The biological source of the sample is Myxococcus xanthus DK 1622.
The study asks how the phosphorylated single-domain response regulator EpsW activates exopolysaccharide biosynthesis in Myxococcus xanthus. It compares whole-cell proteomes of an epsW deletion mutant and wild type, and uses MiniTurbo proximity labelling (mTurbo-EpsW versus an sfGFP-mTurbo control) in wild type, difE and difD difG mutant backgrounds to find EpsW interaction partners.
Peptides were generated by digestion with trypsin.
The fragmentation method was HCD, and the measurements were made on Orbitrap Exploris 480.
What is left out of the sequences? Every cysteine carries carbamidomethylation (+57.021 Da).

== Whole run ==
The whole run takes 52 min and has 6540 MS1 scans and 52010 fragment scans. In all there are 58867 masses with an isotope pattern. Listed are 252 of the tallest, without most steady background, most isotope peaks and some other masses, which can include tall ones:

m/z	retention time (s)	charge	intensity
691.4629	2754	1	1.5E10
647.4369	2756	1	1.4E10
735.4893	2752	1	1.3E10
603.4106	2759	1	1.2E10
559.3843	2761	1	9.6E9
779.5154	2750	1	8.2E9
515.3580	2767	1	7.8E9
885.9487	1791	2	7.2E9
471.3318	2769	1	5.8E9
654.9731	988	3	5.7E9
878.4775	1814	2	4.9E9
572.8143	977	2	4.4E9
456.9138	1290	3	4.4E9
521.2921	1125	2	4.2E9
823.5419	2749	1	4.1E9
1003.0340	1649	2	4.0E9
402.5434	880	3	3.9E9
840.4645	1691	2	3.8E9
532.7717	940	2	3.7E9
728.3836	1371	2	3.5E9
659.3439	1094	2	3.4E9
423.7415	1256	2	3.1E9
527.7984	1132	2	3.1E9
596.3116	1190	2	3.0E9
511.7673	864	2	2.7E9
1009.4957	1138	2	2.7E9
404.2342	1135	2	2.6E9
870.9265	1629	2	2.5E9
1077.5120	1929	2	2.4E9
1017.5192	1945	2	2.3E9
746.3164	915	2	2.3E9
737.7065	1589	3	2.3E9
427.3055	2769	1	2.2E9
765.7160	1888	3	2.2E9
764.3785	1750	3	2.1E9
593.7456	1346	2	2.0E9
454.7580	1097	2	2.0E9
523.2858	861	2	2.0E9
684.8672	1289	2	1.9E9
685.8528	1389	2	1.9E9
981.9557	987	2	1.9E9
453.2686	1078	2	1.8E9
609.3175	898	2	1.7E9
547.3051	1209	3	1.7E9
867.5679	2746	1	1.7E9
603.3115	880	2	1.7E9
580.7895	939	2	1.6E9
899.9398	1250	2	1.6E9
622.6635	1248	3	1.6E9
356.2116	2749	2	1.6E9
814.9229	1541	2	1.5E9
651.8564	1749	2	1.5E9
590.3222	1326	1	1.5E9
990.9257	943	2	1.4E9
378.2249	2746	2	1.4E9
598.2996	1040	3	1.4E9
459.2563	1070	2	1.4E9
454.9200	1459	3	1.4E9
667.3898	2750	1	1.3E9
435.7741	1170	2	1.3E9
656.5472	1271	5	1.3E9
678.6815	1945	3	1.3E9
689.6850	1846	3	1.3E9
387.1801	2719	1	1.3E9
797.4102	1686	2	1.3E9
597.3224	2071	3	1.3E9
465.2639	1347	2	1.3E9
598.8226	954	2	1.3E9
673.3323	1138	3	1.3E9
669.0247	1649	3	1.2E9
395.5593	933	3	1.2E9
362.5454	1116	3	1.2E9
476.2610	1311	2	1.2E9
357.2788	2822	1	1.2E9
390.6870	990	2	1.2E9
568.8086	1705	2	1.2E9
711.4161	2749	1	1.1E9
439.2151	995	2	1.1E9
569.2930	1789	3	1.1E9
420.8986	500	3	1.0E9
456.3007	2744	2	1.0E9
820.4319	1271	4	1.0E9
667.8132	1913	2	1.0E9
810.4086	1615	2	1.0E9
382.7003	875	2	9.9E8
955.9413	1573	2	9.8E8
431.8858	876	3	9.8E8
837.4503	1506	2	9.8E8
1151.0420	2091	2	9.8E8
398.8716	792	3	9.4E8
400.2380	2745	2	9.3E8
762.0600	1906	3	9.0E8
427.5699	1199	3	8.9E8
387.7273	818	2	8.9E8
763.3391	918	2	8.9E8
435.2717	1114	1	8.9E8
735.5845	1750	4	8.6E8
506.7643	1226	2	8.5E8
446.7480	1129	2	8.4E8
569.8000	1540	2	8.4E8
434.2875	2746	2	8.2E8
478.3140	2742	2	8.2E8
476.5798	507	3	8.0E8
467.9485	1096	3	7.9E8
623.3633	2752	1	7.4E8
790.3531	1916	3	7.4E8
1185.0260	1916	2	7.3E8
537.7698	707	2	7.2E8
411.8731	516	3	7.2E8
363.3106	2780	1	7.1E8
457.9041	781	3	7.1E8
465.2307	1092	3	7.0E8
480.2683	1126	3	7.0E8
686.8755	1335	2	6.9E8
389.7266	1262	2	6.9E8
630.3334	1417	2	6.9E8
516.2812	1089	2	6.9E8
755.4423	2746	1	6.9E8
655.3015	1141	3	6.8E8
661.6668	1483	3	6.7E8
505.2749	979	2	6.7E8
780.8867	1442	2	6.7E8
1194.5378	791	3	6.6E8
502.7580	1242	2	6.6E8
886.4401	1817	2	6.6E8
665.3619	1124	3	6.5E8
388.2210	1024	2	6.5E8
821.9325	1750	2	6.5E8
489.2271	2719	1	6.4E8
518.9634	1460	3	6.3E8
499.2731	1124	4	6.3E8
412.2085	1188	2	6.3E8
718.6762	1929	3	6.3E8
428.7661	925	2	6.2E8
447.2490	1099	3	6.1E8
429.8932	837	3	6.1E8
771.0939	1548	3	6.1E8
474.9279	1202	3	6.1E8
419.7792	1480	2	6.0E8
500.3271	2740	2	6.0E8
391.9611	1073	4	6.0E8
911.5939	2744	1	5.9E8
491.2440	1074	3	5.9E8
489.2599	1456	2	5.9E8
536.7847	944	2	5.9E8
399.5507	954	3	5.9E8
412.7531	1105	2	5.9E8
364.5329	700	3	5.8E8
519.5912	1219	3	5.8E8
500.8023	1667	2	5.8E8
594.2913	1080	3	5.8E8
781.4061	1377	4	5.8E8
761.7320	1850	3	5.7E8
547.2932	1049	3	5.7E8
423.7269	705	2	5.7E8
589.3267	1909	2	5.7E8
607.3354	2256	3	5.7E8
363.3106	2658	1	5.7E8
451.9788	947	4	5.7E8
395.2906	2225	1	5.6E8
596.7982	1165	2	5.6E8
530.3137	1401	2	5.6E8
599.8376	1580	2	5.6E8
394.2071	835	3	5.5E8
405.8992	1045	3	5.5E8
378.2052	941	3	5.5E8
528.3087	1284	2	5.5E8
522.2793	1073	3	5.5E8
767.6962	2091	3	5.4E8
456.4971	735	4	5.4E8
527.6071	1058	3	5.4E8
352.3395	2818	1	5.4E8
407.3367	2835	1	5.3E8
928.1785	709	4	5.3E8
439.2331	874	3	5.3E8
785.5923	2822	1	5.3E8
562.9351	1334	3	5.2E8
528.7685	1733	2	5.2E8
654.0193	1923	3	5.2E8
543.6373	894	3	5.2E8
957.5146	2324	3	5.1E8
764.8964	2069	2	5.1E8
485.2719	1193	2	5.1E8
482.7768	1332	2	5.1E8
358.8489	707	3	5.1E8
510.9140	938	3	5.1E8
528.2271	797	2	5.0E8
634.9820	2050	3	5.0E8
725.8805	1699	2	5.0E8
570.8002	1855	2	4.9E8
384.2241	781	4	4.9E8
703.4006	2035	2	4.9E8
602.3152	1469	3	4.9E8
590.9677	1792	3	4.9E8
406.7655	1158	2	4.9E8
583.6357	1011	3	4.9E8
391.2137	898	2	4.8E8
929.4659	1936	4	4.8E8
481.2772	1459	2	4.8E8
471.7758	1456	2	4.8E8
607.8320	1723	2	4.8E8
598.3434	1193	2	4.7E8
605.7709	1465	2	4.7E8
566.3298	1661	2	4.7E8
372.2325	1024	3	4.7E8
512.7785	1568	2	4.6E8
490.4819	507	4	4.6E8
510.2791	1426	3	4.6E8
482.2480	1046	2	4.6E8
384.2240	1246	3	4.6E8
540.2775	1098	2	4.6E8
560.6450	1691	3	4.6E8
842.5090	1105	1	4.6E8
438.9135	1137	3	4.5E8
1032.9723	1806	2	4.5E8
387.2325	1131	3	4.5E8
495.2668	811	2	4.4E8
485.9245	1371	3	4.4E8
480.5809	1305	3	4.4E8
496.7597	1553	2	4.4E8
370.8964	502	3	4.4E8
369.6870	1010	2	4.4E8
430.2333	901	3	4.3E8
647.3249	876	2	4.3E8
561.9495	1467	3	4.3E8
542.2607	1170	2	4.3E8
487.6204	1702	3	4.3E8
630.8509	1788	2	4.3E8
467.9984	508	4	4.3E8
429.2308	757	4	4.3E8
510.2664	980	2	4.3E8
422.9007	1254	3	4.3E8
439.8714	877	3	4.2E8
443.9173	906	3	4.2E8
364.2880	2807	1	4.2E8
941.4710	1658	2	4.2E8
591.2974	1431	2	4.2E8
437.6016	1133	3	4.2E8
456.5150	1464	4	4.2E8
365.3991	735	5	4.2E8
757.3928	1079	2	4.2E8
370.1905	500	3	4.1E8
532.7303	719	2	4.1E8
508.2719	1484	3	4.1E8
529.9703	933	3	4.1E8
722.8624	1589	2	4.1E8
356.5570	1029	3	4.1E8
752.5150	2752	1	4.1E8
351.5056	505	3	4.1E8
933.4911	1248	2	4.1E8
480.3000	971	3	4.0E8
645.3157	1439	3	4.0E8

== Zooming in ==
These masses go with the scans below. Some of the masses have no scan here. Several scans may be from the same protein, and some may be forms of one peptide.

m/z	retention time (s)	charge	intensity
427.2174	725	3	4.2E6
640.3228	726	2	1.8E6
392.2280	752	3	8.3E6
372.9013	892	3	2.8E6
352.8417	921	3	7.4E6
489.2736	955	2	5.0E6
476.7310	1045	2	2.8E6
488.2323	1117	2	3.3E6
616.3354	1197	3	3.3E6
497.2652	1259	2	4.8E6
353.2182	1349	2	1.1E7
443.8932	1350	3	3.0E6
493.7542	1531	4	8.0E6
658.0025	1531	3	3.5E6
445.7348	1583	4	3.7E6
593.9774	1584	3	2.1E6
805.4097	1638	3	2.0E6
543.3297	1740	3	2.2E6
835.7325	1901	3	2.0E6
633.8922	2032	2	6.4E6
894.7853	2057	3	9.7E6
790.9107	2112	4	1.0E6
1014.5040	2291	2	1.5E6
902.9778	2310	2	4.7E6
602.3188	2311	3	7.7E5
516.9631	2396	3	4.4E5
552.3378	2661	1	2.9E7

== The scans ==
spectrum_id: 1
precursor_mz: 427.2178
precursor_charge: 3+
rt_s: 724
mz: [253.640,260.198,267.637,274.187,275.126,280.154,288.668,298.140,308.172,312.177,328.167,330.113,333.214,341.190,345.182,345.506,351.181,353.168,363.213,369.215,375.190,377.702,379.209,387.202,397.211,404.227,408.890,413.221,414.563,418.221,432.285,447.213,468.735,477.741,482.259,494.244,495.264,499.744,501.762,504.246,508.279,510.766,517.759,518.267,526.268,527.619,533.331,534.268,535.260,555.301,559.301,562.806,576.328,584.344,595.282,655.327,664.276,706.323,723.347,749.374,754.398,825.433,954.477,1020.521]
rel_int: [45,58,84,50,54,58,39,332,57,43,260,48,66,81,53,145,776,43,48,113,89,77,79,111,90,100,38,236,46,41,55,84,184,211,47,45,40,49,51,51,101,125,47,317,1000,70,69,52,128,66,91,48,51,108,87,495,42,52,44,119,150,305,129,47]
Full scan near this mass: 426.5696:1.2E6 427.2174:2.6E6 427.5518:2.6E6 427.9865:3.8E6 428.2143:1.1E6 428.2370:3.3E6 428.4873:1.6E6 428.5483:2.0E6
Explained peaks: 404.227 = y3 | 518.267 = y4 | 655.327 = y5 | 328.167 = y5(2+) | 754.398 = y6 | 377.702 = y6(2+) | 825.433 = y7 | 413.221 = y7(2+) | 954.477 = y8 | 477.741 = y8(2+) | 526.268 = y9(2+) | 351.181 = y9(3+) | 387.202 = y3-17 | 468.735 = y8-18(2+) | 517.759 = y9-17(2+) | 298.140 = int. PEA | 308.172 = int. AVH | 397.211 = int. PEAV | 534.268 = int. PEAVH
First choice: DIPEAVHNTQR (firm)
Source protein: DNA polymerase III subunit alpha (dnaE, Q1D042)

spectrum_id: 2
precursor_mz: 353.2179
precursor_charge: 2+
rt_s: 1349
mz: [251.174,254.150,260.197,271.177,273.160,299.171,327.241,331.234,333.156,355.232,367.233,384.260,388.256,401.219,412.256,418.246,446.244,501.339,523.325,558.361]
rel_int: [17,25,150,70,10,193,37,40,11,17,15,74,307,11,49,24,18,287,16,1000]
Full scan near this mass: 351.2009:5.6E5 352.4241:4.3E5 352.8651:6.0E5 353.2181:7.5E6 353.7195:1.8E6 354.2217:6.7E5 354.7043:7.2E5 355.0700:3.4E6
Explained peaks: 260.197 = y2 | 331.234 = y3 | 388.256 = y4 | 501.339 = y5 | 251.174 = y5(2+) | 558.361 = y6 | 446.244 = b5 | 418.246 = a5 | 299.171 = int. GLGA | 355.232 = int. LGAI
First choice: FGLGAIK (firm)
Source protein: DNA polymerase III subunit alpha (dnaE, Q1D042)

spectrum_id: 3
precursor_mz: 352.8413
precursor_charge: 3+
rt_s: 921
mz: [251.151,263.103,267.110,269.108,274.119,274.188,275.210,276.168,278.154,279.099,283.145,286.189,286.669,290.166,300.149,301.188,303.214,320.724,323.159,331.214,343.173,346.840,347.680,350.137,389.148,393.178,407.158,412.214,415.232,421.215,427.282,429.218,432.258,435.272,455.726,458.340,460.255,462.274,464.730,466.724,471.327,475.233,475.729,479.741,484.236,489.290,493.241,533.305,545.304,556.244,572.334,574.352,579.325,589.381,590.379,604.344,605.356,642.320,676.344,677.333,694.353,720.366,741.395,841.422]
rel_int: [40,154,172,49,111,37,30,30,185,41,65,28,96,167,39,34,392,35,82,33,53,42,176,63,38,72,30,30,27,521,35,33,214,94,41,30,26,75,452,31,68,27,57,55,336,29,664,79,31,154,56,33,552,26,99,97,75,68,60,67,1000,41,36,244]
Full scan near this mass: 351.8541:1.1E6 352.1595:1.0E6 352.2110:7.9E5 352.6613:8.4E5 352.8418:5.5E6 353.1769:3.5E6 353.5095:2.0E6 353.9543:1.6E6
Explained peaks: 303.214 = y2 | 432.258 = y3 | 579.325 = y4 | 290.166 = y4(2+) | 694.353 = y5 | 347.680 = y5(2+) | 841.422 = y6 | 421.215 = y6(2+) | 464.730 = y7(2+) | 493.241 = y8(2+) | 286.189 = y2-17 | 415.232 = y3-17 | 676.344 = y5-18 | 455.726 = y7-18(2+) | 484.236 = y8-18(2+) | 346.840 = precursor-18(3+) | 263.103 = int. FD | 350.137 = int. SFD | 407.158 = int. GSFD
First choice: AGSFDFEKR (firm)
Source protein: DNA polymerase III subunit alpha (dnaE, Q1D042)

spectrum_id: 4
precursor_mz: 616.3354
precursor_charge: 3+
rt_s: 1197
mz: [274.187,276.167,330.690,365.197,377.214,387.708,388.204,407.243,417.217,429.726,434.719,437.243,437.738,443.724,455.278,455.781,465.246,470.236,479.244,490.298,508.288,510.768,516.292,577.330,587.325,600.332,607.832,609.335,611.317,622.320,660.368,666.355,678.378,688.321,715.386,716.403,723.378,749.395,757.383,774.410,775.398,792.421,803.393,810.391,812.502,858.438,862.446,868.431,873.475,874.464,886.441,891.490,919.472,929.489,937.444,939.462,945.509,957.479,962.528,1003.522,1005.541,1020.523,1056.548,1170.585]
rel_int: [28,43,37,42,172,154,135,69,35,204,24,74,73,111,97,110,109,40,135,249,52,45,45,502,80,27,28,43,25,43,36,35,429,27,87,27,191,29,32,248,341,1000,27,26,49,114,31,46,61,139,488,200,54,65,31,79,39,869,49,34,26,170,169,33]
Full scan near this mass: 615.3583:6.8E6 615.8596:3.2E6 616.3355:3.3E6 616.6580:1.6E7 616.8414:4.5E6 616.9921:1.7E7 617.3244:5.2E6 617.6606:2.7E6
Explained peaks: none made
First choice: unknown
Some peaks fit a peptide that may have been co-isolated: LVTGFQAVNQR, 2+, precursor 616.84. Ions: 516.292 = y4 | 587.325 = y5 | 715.386 = y6 | 919.472 = y8 | 1020.523 = y9

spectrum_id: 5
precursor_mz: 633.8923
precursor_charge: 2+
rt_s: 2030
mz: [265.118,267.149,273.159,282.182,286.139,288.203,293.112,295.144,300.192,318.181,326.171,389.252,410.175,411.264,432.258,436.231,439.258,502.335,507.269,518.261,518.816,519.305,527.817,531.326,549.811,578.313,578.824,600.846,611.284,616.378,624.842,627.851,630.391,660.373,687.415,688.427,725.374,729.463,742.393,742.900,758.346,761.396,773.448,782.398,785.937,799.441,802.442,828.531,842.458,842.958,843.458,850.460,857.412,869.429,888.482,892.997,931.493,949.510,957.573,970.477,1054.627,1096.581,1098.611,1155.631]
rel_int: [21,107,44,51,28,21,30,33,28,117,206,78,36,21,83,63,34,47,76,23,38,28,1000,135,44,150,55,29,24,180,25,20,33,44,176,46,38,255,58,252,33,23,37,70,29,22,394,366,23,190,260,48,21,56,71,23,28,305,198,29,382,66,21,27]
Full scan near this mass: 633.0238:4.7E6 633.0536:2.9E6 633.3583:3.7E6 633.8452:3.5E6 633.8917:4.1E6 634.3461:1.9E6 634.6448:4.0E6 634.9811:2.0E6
Explained peaks: 288.203 = y2 | 389.252 = y3 | 502.335 = y4 | 616.378 = y5 | 729.463 = y6 | 828.531 = y7 | 957.573 = y8 | 1054.627 = y9 | 527.817 = y9(2+) | 439.258 = b4 | 518.816 = y9-18(2+) | 519.305 = y9-17(2+) | 411.264 = a4 | 326.171 = int. VPE
First choice: LVPEVLNITLR (firm)
Source protein: DNA polymerase III subunit alpha (dnaE, Q1D042)
Likely also present: VADLNAFAETSGFAAGFGR, 3+, precursor 634.31. Ions: 286.139 = b3 | 436.231 = y4 | 507.269 = y5 | 725.374 = y7 | 782.398 = y8 | 869.429 = y9 | 970.477 = y10

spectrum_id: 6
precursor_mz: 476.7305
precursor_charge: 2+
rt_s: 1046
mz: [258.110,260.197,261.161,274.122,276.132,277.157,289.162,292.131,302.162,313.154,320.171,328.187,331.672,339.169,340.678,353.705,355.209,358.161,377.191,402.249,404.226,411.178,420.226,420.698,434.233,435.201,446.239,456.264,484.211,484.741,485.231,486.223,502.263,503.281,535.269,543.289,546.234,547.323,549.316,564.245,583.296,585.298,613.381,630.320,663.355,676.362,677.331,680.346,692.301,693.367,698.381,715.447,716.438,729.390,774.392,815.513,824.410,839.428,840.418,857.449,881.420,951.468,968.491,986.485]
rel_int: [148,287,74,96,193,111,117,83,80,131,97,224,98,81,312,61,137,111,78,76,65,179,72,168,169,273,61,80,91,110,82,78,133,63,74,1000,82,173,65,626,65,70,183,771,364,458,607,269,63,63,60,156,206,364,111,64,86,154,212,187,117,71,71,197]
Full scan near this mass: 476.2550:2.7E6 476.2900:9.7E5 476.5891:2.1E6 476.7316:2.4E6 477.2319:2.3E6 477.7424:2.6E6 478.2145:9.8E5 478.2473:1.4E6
Explained peaks: 435.201 = y4 | 564.245 = y5 | 677.331 = y6 | 339.169 = y6(2+) | 824.410 = y7 | 881.420 = y8 | 276.132 = b3 | 546.234 = y5-18
First choice: AGFLEGCAK (firm)
Source protein: DNA polymerase III subunit alpha (dnaE, Q1D042)
Likely also present: LVDIEQVSSTHAK, 3+, precursor 476.26. Ions: 328.187 = b3 | 355.209 = y3 | 543.289 = y5 | 630.320 = y6 | 729.390 = y7 | 857.449 = y8 | 986.485 = y9

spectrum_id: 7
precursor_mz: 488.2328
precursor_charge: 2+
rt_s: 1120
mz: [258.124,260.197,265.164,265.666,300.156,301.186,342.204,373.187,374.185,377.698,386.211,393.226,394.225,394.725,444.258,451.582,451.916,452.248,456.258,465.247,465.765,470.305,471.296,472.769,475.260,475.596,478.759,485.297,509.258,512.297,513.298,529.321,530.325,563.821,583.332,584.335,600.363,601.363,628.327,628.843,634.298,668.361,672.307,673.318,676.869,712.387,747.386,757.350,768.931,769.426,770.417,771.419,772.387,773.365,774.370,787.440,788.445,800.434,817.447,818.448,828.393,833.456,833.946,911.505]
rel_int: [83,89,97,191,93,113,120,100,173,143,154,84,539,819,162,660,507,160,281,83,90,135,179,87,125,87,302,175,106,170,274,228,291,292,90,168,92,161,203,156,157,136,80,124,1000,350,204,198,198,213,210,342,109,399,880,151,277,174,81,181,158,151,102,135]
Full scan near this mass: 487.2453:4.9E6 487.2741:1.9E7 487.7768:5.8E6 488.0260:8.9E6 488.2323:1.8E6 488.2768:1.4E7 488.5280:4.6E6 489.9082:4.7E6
Explained peaks: 465.247 = y4 | 757.350 = y6 | 828.393 = y7
First choice: FAEYGFNK (good)
Source protein: DNA polymerase III subunit alpha (dnaE, Q1D042)

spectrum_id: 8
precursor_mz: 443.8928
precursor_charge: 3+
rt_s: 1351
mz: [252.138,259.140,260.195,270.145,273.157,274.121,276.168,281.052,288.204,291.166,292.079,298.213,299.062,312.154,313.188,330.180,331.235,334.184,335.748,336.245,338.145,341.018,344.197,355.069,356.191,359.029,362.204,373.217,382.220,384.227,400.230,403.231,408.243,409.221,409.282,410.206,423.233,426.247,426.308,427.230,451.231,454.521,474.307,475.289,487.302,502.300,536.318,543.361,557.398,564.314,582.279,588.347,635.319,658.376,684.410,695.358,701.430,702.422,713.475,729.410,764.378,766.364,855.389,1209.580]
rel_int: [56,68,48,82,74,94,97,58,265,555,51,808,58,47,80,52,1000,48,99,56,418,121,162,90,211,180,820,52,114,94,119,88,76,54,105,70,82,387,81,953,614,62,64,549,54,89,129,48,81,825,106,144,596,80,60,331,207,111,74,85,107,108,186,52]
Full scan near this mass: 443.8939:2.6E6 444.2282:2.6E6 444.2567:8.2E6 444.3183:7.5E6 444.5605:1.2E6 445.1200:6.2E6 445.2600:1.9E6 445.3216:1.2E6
Explained peaks: 291.166 = y3 | 362.204 = y4 | 475.289 = y5 | 635.319 = y6 | 766.364 = y7 | 338.145 = b3 | 451.231 = b4 | 564.314 = b5 | 695.358 = b6 | 855.389 = b7 | 273.157 = y3-18 | 344.197 = y4-18 | 423.233 = a4 | 536.318 = a5 | 274.121 = int. CI | 292.079 = int. MC
First choice: AHELLMCIASGK (firm)
Source protein: DNA polymerase III subunit alpha (dnaE, Q1D042)

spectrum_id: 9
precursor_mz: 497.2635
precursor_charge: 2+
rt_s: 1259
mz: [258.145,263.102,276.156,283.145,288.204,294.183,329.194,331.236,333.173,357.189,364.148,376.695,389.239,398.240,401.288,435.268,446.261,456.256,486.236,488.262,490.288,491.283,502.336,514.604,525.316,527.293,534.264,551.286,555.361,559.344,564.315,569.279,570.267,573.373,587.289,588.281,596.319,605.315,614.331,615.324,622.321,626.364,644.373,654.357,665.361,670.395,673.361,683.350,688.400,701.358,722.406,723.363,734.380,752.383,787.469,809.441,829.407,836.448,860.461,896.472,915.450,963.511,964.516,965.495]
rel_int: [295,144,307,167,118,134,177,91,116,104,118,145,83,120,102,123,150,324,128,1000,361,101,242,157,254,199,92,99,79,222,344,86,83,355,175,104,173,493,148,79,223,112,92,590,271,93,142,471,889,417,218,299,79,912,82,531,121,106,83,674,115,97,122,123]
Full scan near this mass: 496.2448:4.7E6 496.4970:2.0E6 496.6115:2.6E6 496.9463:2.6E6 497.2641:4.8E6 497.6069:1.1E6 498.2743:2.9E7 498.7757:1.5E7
Explained peaks: 276.156 = y2 | 389.239 = y3 | 490.288 = y4 | 605.315 = y5 | 752.383 = y6 | 376.695 = y6(2+) | 258.145 = y2-18 | 486.236 = b4-18 | 587.289 = b5-18 | 701.358 = b6-17 | 829.407 = b7-18 | 488.262 = precursor-18(2+) | 364.148 = int. FDT
First choice: QIFDTIEK (good)
Source protein: DNA polymerase III subunit alpha (dnaE, Q1D042)
Likely also present: RAEVASSVDATLLR, 3+, precursor 496.61. Ions: 288.204 = y2 | 357.189 = b3 | 401.288 = y3 | 456.256 = b4 | 502.336 = y4 | 527.293 = b5 | 573.373 = y5 | 614.331 = b6 | 688.400 = y6 | 787.469 = y7 | 915.450 = b9

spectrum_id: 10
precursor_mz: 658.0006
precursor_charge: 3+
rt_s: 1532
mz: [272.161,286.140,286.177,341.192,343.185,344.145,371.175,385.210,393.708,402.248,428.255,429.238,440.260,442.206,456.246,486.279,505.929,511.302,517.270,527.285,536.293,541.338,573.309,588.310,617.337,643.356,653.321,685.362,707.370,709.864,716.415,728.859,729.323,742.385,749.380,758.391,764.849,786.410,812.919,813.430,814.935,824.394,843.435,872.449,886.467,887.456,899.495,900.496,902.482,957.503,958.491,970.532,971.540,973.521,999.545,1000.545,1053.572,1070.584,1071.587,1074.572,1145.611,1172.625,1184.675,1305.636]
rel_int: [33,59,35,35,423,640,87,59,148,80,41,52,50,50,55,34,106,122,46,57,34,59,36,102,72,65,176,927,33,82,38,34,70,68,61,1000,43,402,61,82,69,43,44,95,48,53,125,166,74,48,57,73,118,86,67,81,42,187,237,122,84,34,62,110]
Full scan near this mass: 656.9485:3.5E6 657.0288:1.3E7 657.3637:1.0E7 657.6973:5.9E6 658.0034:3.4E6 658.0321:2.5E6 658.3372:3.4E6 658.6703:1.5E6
Explained peaks: 716.415 = y5 | 902.482 = y7 | 973.521 = y8 | 1074.572 = y9 | 1145.611 = y10 | 573.309 = y10(2+) | 1305.636 = y11 | 653.321 = y11(2+) | 709.864 = y12(2+) | 758.391 = y13(2+) | 814.935 = y14(2+) | 872.449 = y15(2+) | 344.145 = b3 | 749.380 = y13-18(2+) | 371.175 = int. PLC
First choice: DLDIPLCATADAHYIKR (firm)
Source protein: DNA polymerase III subunit alpha (dnaE, Q1D042)
Likely also present: GKELLSNSGLAITPADNLR, 3+, precursor 657.03. Ions: 402.248 = y3 | 517.270 = y4 | 541.338 = b5 | 588.310 = y5 | 685.362 = y6 | 786.410 = y7 | 886.467 = b9 | 899.495 = y8 | 970.532 = y9 | 999.545 = b10 | 1070.584 = b11

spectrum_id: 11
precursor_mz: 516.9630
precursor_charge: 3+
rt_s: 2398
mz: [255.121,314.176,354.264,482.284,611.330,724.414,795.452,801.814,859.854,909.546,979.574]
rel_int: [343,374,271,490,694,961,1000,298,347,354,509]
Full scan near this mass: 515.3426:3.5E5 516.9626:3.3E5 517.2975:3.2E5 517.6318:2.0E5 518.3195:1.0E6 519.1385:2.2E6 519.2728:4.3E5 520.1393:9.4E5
Explained peaks: 482.284 = y4 | 611.330 = y5 | 724.414 = y6 | 795.452 = y7 | 979.574 = y9
First choice: DVLEIALALEGLHR (good)
Source protein: DNA polymerase III subunit alpha (dnaE, Q1D042)

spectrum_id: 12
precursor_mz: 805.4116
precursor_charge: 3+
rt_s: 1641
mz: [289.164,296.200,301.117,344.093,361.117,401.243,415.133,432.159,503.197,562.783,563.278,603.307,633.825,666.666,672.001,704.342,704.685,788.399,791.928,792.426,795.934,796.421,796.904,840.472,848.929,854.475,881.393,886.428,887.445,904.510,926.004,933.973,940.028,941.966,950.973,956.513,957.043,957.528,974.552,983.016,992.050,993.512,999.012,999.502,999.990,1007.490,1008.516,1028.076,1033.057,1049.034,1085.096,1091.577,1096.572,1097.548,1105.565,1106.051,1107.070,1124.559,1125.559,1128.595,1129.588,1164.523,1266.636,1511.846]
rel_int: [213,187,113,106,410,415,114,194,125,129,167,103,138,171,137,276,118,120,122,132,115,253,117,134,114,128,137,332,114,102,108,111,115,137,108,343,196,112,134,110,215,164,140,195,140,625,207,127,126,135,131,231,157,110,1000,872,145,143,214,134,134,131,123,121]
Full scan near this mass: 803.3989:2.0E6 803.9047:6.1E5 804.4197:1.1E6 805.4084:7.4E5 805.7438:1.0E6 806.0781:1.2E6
Explained peaks: 401.243 = y4 | 992.050 = y21(2+) | 361.117 = b3 | 432.159 = b4 | 503.197 = b5 | 886.428 = b9 | 1105.565 = b23(2+) | 344.093 = b3-17 | 415.133 = b4-17 | 296.200 = int. PVV | 301.117 = int. NDA
First choice: MNDAAGVARPGGTGKPEGFSLPVVS (good)
Source protein: Asparagine synthetase domain-containing protein (MXAN_4063, Q1D532)

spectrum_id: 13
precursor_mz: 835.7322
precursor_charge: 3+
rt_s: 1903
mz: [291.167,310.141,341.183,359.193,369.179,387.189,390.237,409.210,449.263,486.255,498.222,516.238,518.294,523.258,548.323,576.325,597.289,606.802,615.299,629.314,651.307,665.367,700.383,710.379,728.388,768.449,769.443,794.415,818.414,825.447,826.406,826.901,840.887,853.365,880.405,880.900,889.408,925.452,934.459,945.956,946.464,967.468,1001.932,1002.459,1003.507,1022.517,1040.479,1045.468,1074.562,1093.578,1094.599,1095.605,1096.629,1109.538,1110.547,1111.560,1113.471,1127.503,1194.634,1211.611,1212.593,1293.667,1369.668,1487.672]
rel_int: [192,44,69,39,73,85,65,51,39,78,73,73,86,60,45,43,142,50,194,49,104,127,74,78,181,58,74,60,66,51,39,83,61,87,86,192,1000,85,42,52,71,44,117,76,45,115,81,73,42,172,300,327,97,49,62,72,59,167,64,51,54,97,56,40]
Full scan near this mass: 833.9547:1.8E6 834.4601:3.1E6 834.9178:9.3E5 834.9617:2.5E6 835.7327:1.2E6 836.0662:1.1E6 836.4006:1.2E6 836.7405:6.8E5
Explained peaks: 291.167 = y3 | 390.237 = y4 | 518.294 = y6 | 665.367 = y7 | 794.415 = y8 | 925.452 = y9 | 1040.479 = y10 | 1127.503 = y11 | 840.887 = y16(2+) | 889.408 = y17(2+) | 945.956 = y18(2+) | 387.189 = b4 | 516.238 = b5 | 615.299 = b6 | 728.388 = b7 | 825.447 = b8 | 880.405 = y17-18(2+) | 880.900 = y17-17(2+) | 369.179 = b4-18 | 498.222 = b5-18 | 597.289 = b6-18 | 710.379 = b7-18 | 359.193 = a4 | 310.141 = int. PPD | 409.210 = int. PPDV | 523.258 = int. PPDVN | 946.464 = y18(2+) 13C
First choice: ESGLEVLPPDVNQSDMEFGAVSGK (firm)
Source protein: DNA polymerase III subunit alpha (dnaE, Q1D042)

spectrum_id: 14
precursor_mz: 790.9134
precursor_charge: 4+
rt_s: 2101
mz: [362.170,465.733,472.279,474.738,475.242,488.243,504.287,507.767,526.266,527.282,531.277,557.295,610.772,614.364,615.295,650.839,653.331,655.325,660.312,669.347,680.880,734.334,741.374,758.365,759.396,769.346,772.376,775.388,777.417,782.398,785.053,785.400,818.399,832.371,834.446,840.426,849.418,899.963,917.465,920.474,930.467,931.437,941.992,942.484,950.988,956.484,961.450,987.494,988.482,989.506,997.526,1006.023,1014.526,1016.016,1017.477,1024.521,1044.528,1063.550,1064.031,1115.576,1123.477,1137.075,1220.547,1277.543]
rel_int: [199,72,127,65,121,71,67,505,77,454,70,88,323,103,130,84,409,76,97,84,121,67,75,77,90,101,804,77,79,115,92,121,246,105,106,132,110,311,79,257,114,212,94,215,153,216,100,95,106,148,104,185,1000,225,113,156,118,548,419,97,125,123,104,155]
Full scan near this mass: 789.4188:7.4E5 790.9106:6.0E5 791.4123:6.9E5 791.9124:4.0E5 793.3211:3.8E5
Explained peaks: 527.282 = y5 | 818.399 = y7 | 917.465 = y8 | 1014.526 = y9 | 507.767 = y9(2+) | 557.295 = y10(2+) | 849.418 = b9 | 474.738 = b10(2+) | 531.277 = b11(2+) | 950.988 = b18(2+) | 1024.521 = b19(2+) | 1006.023 = y17-18(2+) | 832.371 = b9-17 | 930.467 = b10-18 | 931.437 = b10-17 | 465.733 = b10-18(2+) | 1044.528 = b11-17 | 1115.576 = b12-17 | 941.992 = b18-18(2+) | 942.484 = b18-17(2+) | 1016.016 = b19-17(2+) | 526.266 = int. PLWE
First choice: QPGMHAAGVVIADKPLWEFVPVYQPPGEK (good)
Source protein: DNA polymerase III subunit alpha (dnaE, Q1D042)

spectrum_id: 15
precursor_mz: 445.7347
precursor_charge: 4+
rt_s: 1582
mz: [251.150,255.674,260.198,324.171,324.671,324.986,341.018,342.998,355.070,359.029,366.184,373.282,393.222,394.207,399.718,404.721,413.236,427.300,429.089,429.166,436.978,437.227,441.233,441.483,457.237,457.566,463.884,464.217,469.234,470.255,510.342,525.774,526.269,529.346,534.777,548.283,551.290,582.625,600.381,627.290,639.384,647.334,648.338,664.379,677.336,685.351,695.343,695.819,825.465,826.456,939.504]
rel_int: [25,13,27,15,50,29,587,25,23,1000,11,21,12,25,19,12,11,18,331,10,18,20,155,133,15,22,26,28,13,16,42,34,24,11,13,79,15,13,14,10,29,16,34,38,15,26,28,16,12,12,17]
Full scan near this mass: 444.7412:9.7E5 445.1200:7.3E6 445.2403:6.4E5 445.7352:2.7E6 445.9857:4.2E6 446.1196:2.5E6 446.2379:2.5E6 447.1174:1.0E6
Explained peaks: 260.198 = y2 | 373.282 = y3 | 510.342 = y4 | 255.674 = y4(2+) | 639.384 = y5 | 825.465 = y6 | 413.236 = y6(2+) | 939.504 = y7 | 470.255 = y7(2+) | 534.777 = y8(2+) | 685.351 = y11(2+) | 457.237 = y11(3+) | 551.290 = y14(3+) | 404.721 = y6-17(2+) | 525.774 = y8-18(2+) | 526.269 = y8-17(2+) | 393.222 = b4-18 | 394.207 = b4-17 | 548.283 = b6-17 | 469.234 = b9-18(2+) | 627.290 = b11-17(2+) | 695.819 = b12-17(2+) | 441.233 = precursor-18(4+) | 441.483 = precursor-17(4+)
First choice: QGPKPGFENWEHLLK (firm)
Source protein: DNA polymerase III subunit alpha (dnaE, Q1D042)

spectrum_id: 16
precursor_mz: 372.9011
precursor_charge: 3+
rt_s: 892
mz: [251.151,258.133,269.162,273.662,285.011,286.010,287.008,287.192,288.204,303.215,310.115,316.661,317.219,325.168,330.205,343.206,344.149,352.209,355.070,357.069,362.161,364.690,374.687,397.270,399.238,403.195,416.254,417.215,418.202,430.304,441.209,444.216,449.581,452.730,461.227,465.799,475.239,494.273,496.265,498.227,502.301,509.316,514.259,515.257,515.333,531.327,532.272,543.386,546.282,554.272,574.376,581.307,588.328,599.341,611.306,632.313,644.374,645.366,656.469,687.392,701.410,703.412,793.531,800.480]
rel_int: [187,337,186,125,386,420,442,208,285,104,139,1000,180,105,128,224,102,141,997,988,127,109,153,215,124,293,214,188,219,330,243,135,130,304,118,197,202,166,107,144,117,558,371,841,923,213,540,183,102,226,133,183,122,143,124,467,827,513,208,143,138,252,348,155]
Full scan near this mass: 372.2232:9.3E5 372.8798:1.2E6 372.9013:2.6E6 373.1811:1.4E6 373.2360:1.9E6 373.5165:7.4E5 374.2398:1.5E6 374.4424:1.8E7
Explained peaks: 317.219 = y3 | 430.304 = y4 | 543.386 = y5 | 656.469 = y6 | 793.531 = y7 | 397.270 = y7(2+) | 465.799 = y8(2+) | 509.316 = y9(2+) | 461.227 = b4 | 687.392 = b6 | 800.480 = b7
First choice: VSHHLILVAK (good)
Source protein: DNA polymerase III subunit alpha (dnaE, Q1D042)

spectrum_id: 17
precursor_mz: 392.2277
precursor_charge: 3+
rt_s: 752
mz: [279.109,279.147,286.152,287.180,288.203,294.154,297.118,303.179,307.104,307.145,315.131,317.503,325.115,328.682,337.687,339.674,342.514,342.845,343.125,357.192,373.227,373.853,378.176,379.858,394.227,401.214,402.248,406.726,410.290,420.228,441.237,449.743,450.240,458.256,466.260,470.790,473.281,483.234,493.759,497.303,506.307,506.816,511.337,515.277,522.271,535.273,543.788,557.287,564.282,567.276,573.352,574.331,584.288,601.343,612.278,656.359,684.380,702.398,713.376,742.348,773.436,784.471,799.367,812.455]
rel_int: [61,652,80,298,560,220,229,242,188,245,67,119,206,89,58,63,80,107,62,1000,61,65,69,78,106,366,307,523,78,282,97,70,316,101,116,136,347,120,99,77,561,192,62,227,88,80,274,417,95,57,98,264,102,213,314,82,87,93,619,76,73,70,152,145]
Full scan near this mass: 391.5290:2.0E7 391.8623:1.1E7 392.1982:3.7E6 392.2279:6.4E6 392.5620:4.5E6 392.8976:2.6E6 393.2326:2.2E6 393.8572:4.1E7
Explained peaks: 303.179 = y2 | 402.248 = y3 | 473.281 = y4 | 574.331 = y5 | 784.471 = y7 | 470.790 = y8(2+) | 506.307 = y9(2+) | 601.343 = b5 | 702.398 = b6 | 773.436 = b7 | 286.152 = y2-17 | 497.303 = y9-18(2+) | 684.380 = b6-18 | 573.352 = a5
First choice: YARPITAVQR (firm)
Source protein: DNA polymerase III subunit alpha (dnaE, Q1D042)
Likely also present: EGSSVGVHICK, 3+, precursor 391.53. Ions: 307.145 = y2 | 420.228 = y3 | 557.287 = y4 | 656.359 = y5 | 713.376 = y6

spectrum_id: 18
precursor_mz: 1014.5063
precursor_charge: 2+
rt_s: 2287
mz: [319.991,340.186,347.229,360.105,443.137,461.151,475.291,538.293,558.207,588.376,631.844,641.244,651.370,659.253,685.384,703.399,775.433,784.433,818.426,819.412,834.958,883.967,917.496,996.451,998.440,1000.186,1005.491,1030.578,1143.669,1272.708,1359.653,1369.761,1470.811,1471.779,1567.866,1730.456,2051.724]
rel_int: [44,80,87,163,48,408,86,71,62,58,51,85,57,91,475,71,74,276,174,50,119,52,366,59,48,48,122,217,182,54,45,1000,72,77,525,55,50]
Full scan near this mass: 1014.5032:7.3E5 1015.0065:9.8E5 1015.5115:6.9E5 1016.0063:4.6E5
Explained peaks: 347.229 = y3 | 475.291 = y4 | 588.376 = y5 | 703.399 = y6 | 818.426 = y7 | 917.496 = y8 | 1030.578 = y9 | 1143.669 = y10 | 1272.708 = y11 | 1369.761 = y12 | 685.384 = y12(2+) | 1470.811 = y13 | 1567.866 = y14 | 784.433 = y14(2+) | 834.958 = y15(2+) | 360.105 = b3 | 461.151 = b4 | 558.207 = b5 | 659.253 = b6 | 998.440 = b9 | 775.433 = y14-18(2+) | 883.967 = y16-17(2+) | 443.137 = b4-18 | 641.244 = b6-18 | 1005.491 = precursor-18(2+) | 340.186 = int. PEL | 651.370 = int. PTPELI
First choice: DEDTPTPELIVDDIQSLK (firm)
Source protein: DNA polymerase III subunit alpha (dnaE, Q1D042)

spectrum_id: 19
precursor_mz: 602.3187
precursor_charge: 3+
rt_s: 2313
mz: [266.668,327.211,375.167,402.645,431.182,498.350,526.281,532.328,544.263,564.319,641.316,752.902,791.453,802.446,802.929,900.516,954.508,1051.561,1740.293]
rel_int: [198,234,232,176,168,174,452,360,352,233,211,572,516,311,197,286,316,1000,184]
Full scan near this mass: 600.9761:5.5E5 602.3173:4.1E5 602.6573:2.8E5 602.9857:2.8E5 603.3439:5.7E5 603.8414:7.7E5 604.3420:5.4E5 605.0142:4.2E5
Explained peaks: 564.319 = y4 | 954.508 = y7 | 1051.561 = y8 | 526.281 = y8(2+) | 544.263 = b5 | 641.316 = b6 | 375.167 = int. PYN | 431.182 = int. TDVD
First choice: ITDVDPIPYNLLFER (good)
Source protein: DNA polymerase III subunit alpha (dnaE, Q1D042)

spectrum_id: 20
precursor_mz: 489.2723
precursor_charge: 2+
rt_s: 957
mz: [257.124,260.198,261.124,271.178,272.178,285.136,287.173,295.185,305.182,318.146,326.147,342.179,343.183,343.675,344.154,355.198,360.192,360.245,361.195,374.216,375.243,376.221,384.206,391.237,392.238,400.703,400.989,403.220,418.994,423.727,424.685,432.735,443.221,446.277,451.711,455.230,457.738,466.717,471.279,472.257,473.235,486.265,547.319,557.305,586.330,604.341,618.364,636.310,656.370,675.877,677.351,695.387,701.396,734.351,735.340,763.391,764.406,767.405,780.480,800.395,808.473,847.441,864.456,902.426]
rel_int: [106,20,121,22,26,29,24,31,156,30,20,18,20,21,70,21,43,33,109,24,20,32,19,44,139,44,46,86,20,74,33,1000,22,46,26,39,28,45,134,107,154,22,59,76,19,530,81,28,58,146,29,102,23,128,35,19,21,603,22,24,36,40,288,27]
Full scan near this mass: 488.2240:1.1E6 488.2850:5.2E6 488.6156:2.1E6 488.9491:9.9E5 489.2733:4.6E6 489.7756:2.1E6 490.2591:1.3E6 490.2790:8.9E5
Explained peaks: 446.277 = y4 | 547.319 = y5 | 604.341 = y6 | 767.405 = y7 | 384.206 = y7(2+) | 864.456 = y8 | 432.735 = y8(2+) | 586.330 = y6-18 | 423.727 = y8-18(2+) | 261.124 = int. PY | 318.146 = int. PYG
First choice: IPYGTAVTR (firm)
Source protein: Asparagine synthetase domain-containing protein (MXAN_4063, Q1D532)
Likely also present: IDGRPVGIVANQPK, 3+, precursor 488.61. Ions: 486.265 = y4 | 557.305 = y5 | 656.370 = y6 | 695.387 = b7 | 808.473 = b8

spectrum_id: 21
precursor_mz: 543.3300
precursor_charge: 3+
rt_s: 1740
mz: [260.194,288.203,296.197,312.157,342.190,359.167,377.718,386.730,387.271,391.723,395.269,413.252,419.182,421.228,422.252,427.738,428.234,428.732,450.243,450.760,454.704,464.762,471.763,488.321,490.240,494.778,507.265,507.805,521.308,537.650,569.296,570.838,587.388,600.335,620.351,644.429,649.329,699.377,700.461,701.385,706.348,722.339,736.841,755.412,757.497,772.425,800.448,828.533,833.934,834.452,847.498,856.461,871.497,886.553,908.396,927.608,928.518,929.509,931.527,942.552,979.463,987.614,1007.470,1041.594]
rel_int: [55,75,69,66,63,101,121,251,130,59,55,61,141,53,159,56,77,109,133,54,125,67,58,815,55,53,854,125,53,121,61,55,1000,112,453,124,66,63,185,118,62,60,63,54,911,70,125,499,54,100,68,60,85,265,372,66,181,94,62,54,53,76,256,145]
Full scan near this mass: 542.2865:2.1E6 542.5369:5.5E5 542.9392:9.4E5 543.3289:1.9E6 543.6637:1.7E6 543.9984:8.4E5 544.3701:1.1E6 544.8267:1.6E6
Explained peaks: 288.203 = y2 | 387.271 = y3 | 488.321 = y4 | 587.388 = y5 | 700.461 = y6 | 757.497 = y7 | 828.533 = y8 | 927.608 = y9 | 600.335 = b5 | 701.385 = b6 | 800.448 = b7 | 871.497 = b8 | 928.518 = b9 | 464.762 = b9(2+) | 1041.594 = b10 | 521.308 = b10(2+) | 570.838 = b11(2+) | 342.190 = b6-18(2+) | 391.723 = b7-18(2+) | 427.738 = b8-17(2+) | 537.650 = precursor-17(3+)
First choice: KDDKLTVAGIVTVLR (firm)
Source protein: DNA polymerase III subunit alpha (dnaE, Q1D042)

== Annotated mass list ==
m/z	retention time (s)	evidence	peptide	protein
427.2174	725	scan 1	DIPEAVHNTQR	dnaE
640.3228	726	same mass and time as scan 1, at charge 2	DIPEAVHNTQR	dnaE
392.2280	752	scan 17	YARPITAVQR	dnaE
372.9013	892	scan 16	VSHHLILVAK	dnaE
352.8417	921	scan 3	AGSFDFEKR	dnaE
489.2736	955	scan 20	IPYGTAVTR	Asparagine synthetase domain-containing protein (Q1D532)
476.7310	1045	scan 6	AGFLEGCAK	dnaE
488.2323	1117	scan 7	FAEYGFNK	dnaE
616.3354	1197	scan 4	unknown	-
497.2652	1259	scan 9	QIFDTIEK	dnaE
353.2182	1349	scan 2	FGLGAIK	dnaE
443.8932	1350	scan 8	AHELLMCIASGK	dnaE
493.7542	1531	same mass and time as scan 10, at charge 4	DLDIPLCATADAHYIKR	dnaE
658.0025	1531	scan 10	DLDIPLCATADAHYIKR	dnaE
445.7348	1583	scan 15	QGPKPGFENWEHLLK	dnaE
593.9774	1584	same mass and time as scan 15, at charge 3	QGPKPGFENWEHLLK	dnaE
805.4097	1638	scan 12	MNDAAGVARPGGTGKPEGFSLPVVS	Asparagine synthetase domain-containing protein (Q1D532)
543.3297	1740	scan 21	KDDKLTVAGIVTVLR	dnaE
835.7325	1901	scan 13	ESGLEVLPPDVNQSDMEFGAVSGK	dnaE
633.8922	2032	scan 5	LVPEVLNITLR	dnaE
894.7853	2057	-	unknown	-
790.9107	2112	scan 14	QPGMHAAGVVIADKPLWEFVPVYQPPGEK	dnaE
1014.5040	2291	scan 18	DEDTPTPELIVDDIQSLK	dnaE
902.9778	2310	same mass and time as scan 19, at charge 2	ITDVDPIPYNLLFER	dnaE
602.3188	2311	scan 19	ITDVDPIPYNLLFER	dnaE
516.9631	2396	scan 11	DVLEIALALEGLHR	dnaE
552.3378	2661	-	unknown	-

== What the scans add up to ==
- Scans 1, 2, 3, 5, 6, 7, 8, 9, 10, 11, 13, 14, 15, 16, 17, 18, 19 and 21: 18 peptides of DNA polymerase III subunit alpha (dnaE, Q1D042). These scans cover residues 82-91, 193-209, 214-225, 254-264, 378-392, 464-474, 505-547, 728-736, 754-761, 809-832, 835-841, 886-894, 898-905, 982-991, 994-1008, 1054-1068 and 1085-1102 of its 1185 residues.
- Scans 12 and 20: 2 peptides of Asparagine synthetase domain-containing protein (MXAN_4063, Q1D532). These scans cover residues 191-199 and 274-298 of its 298 residues.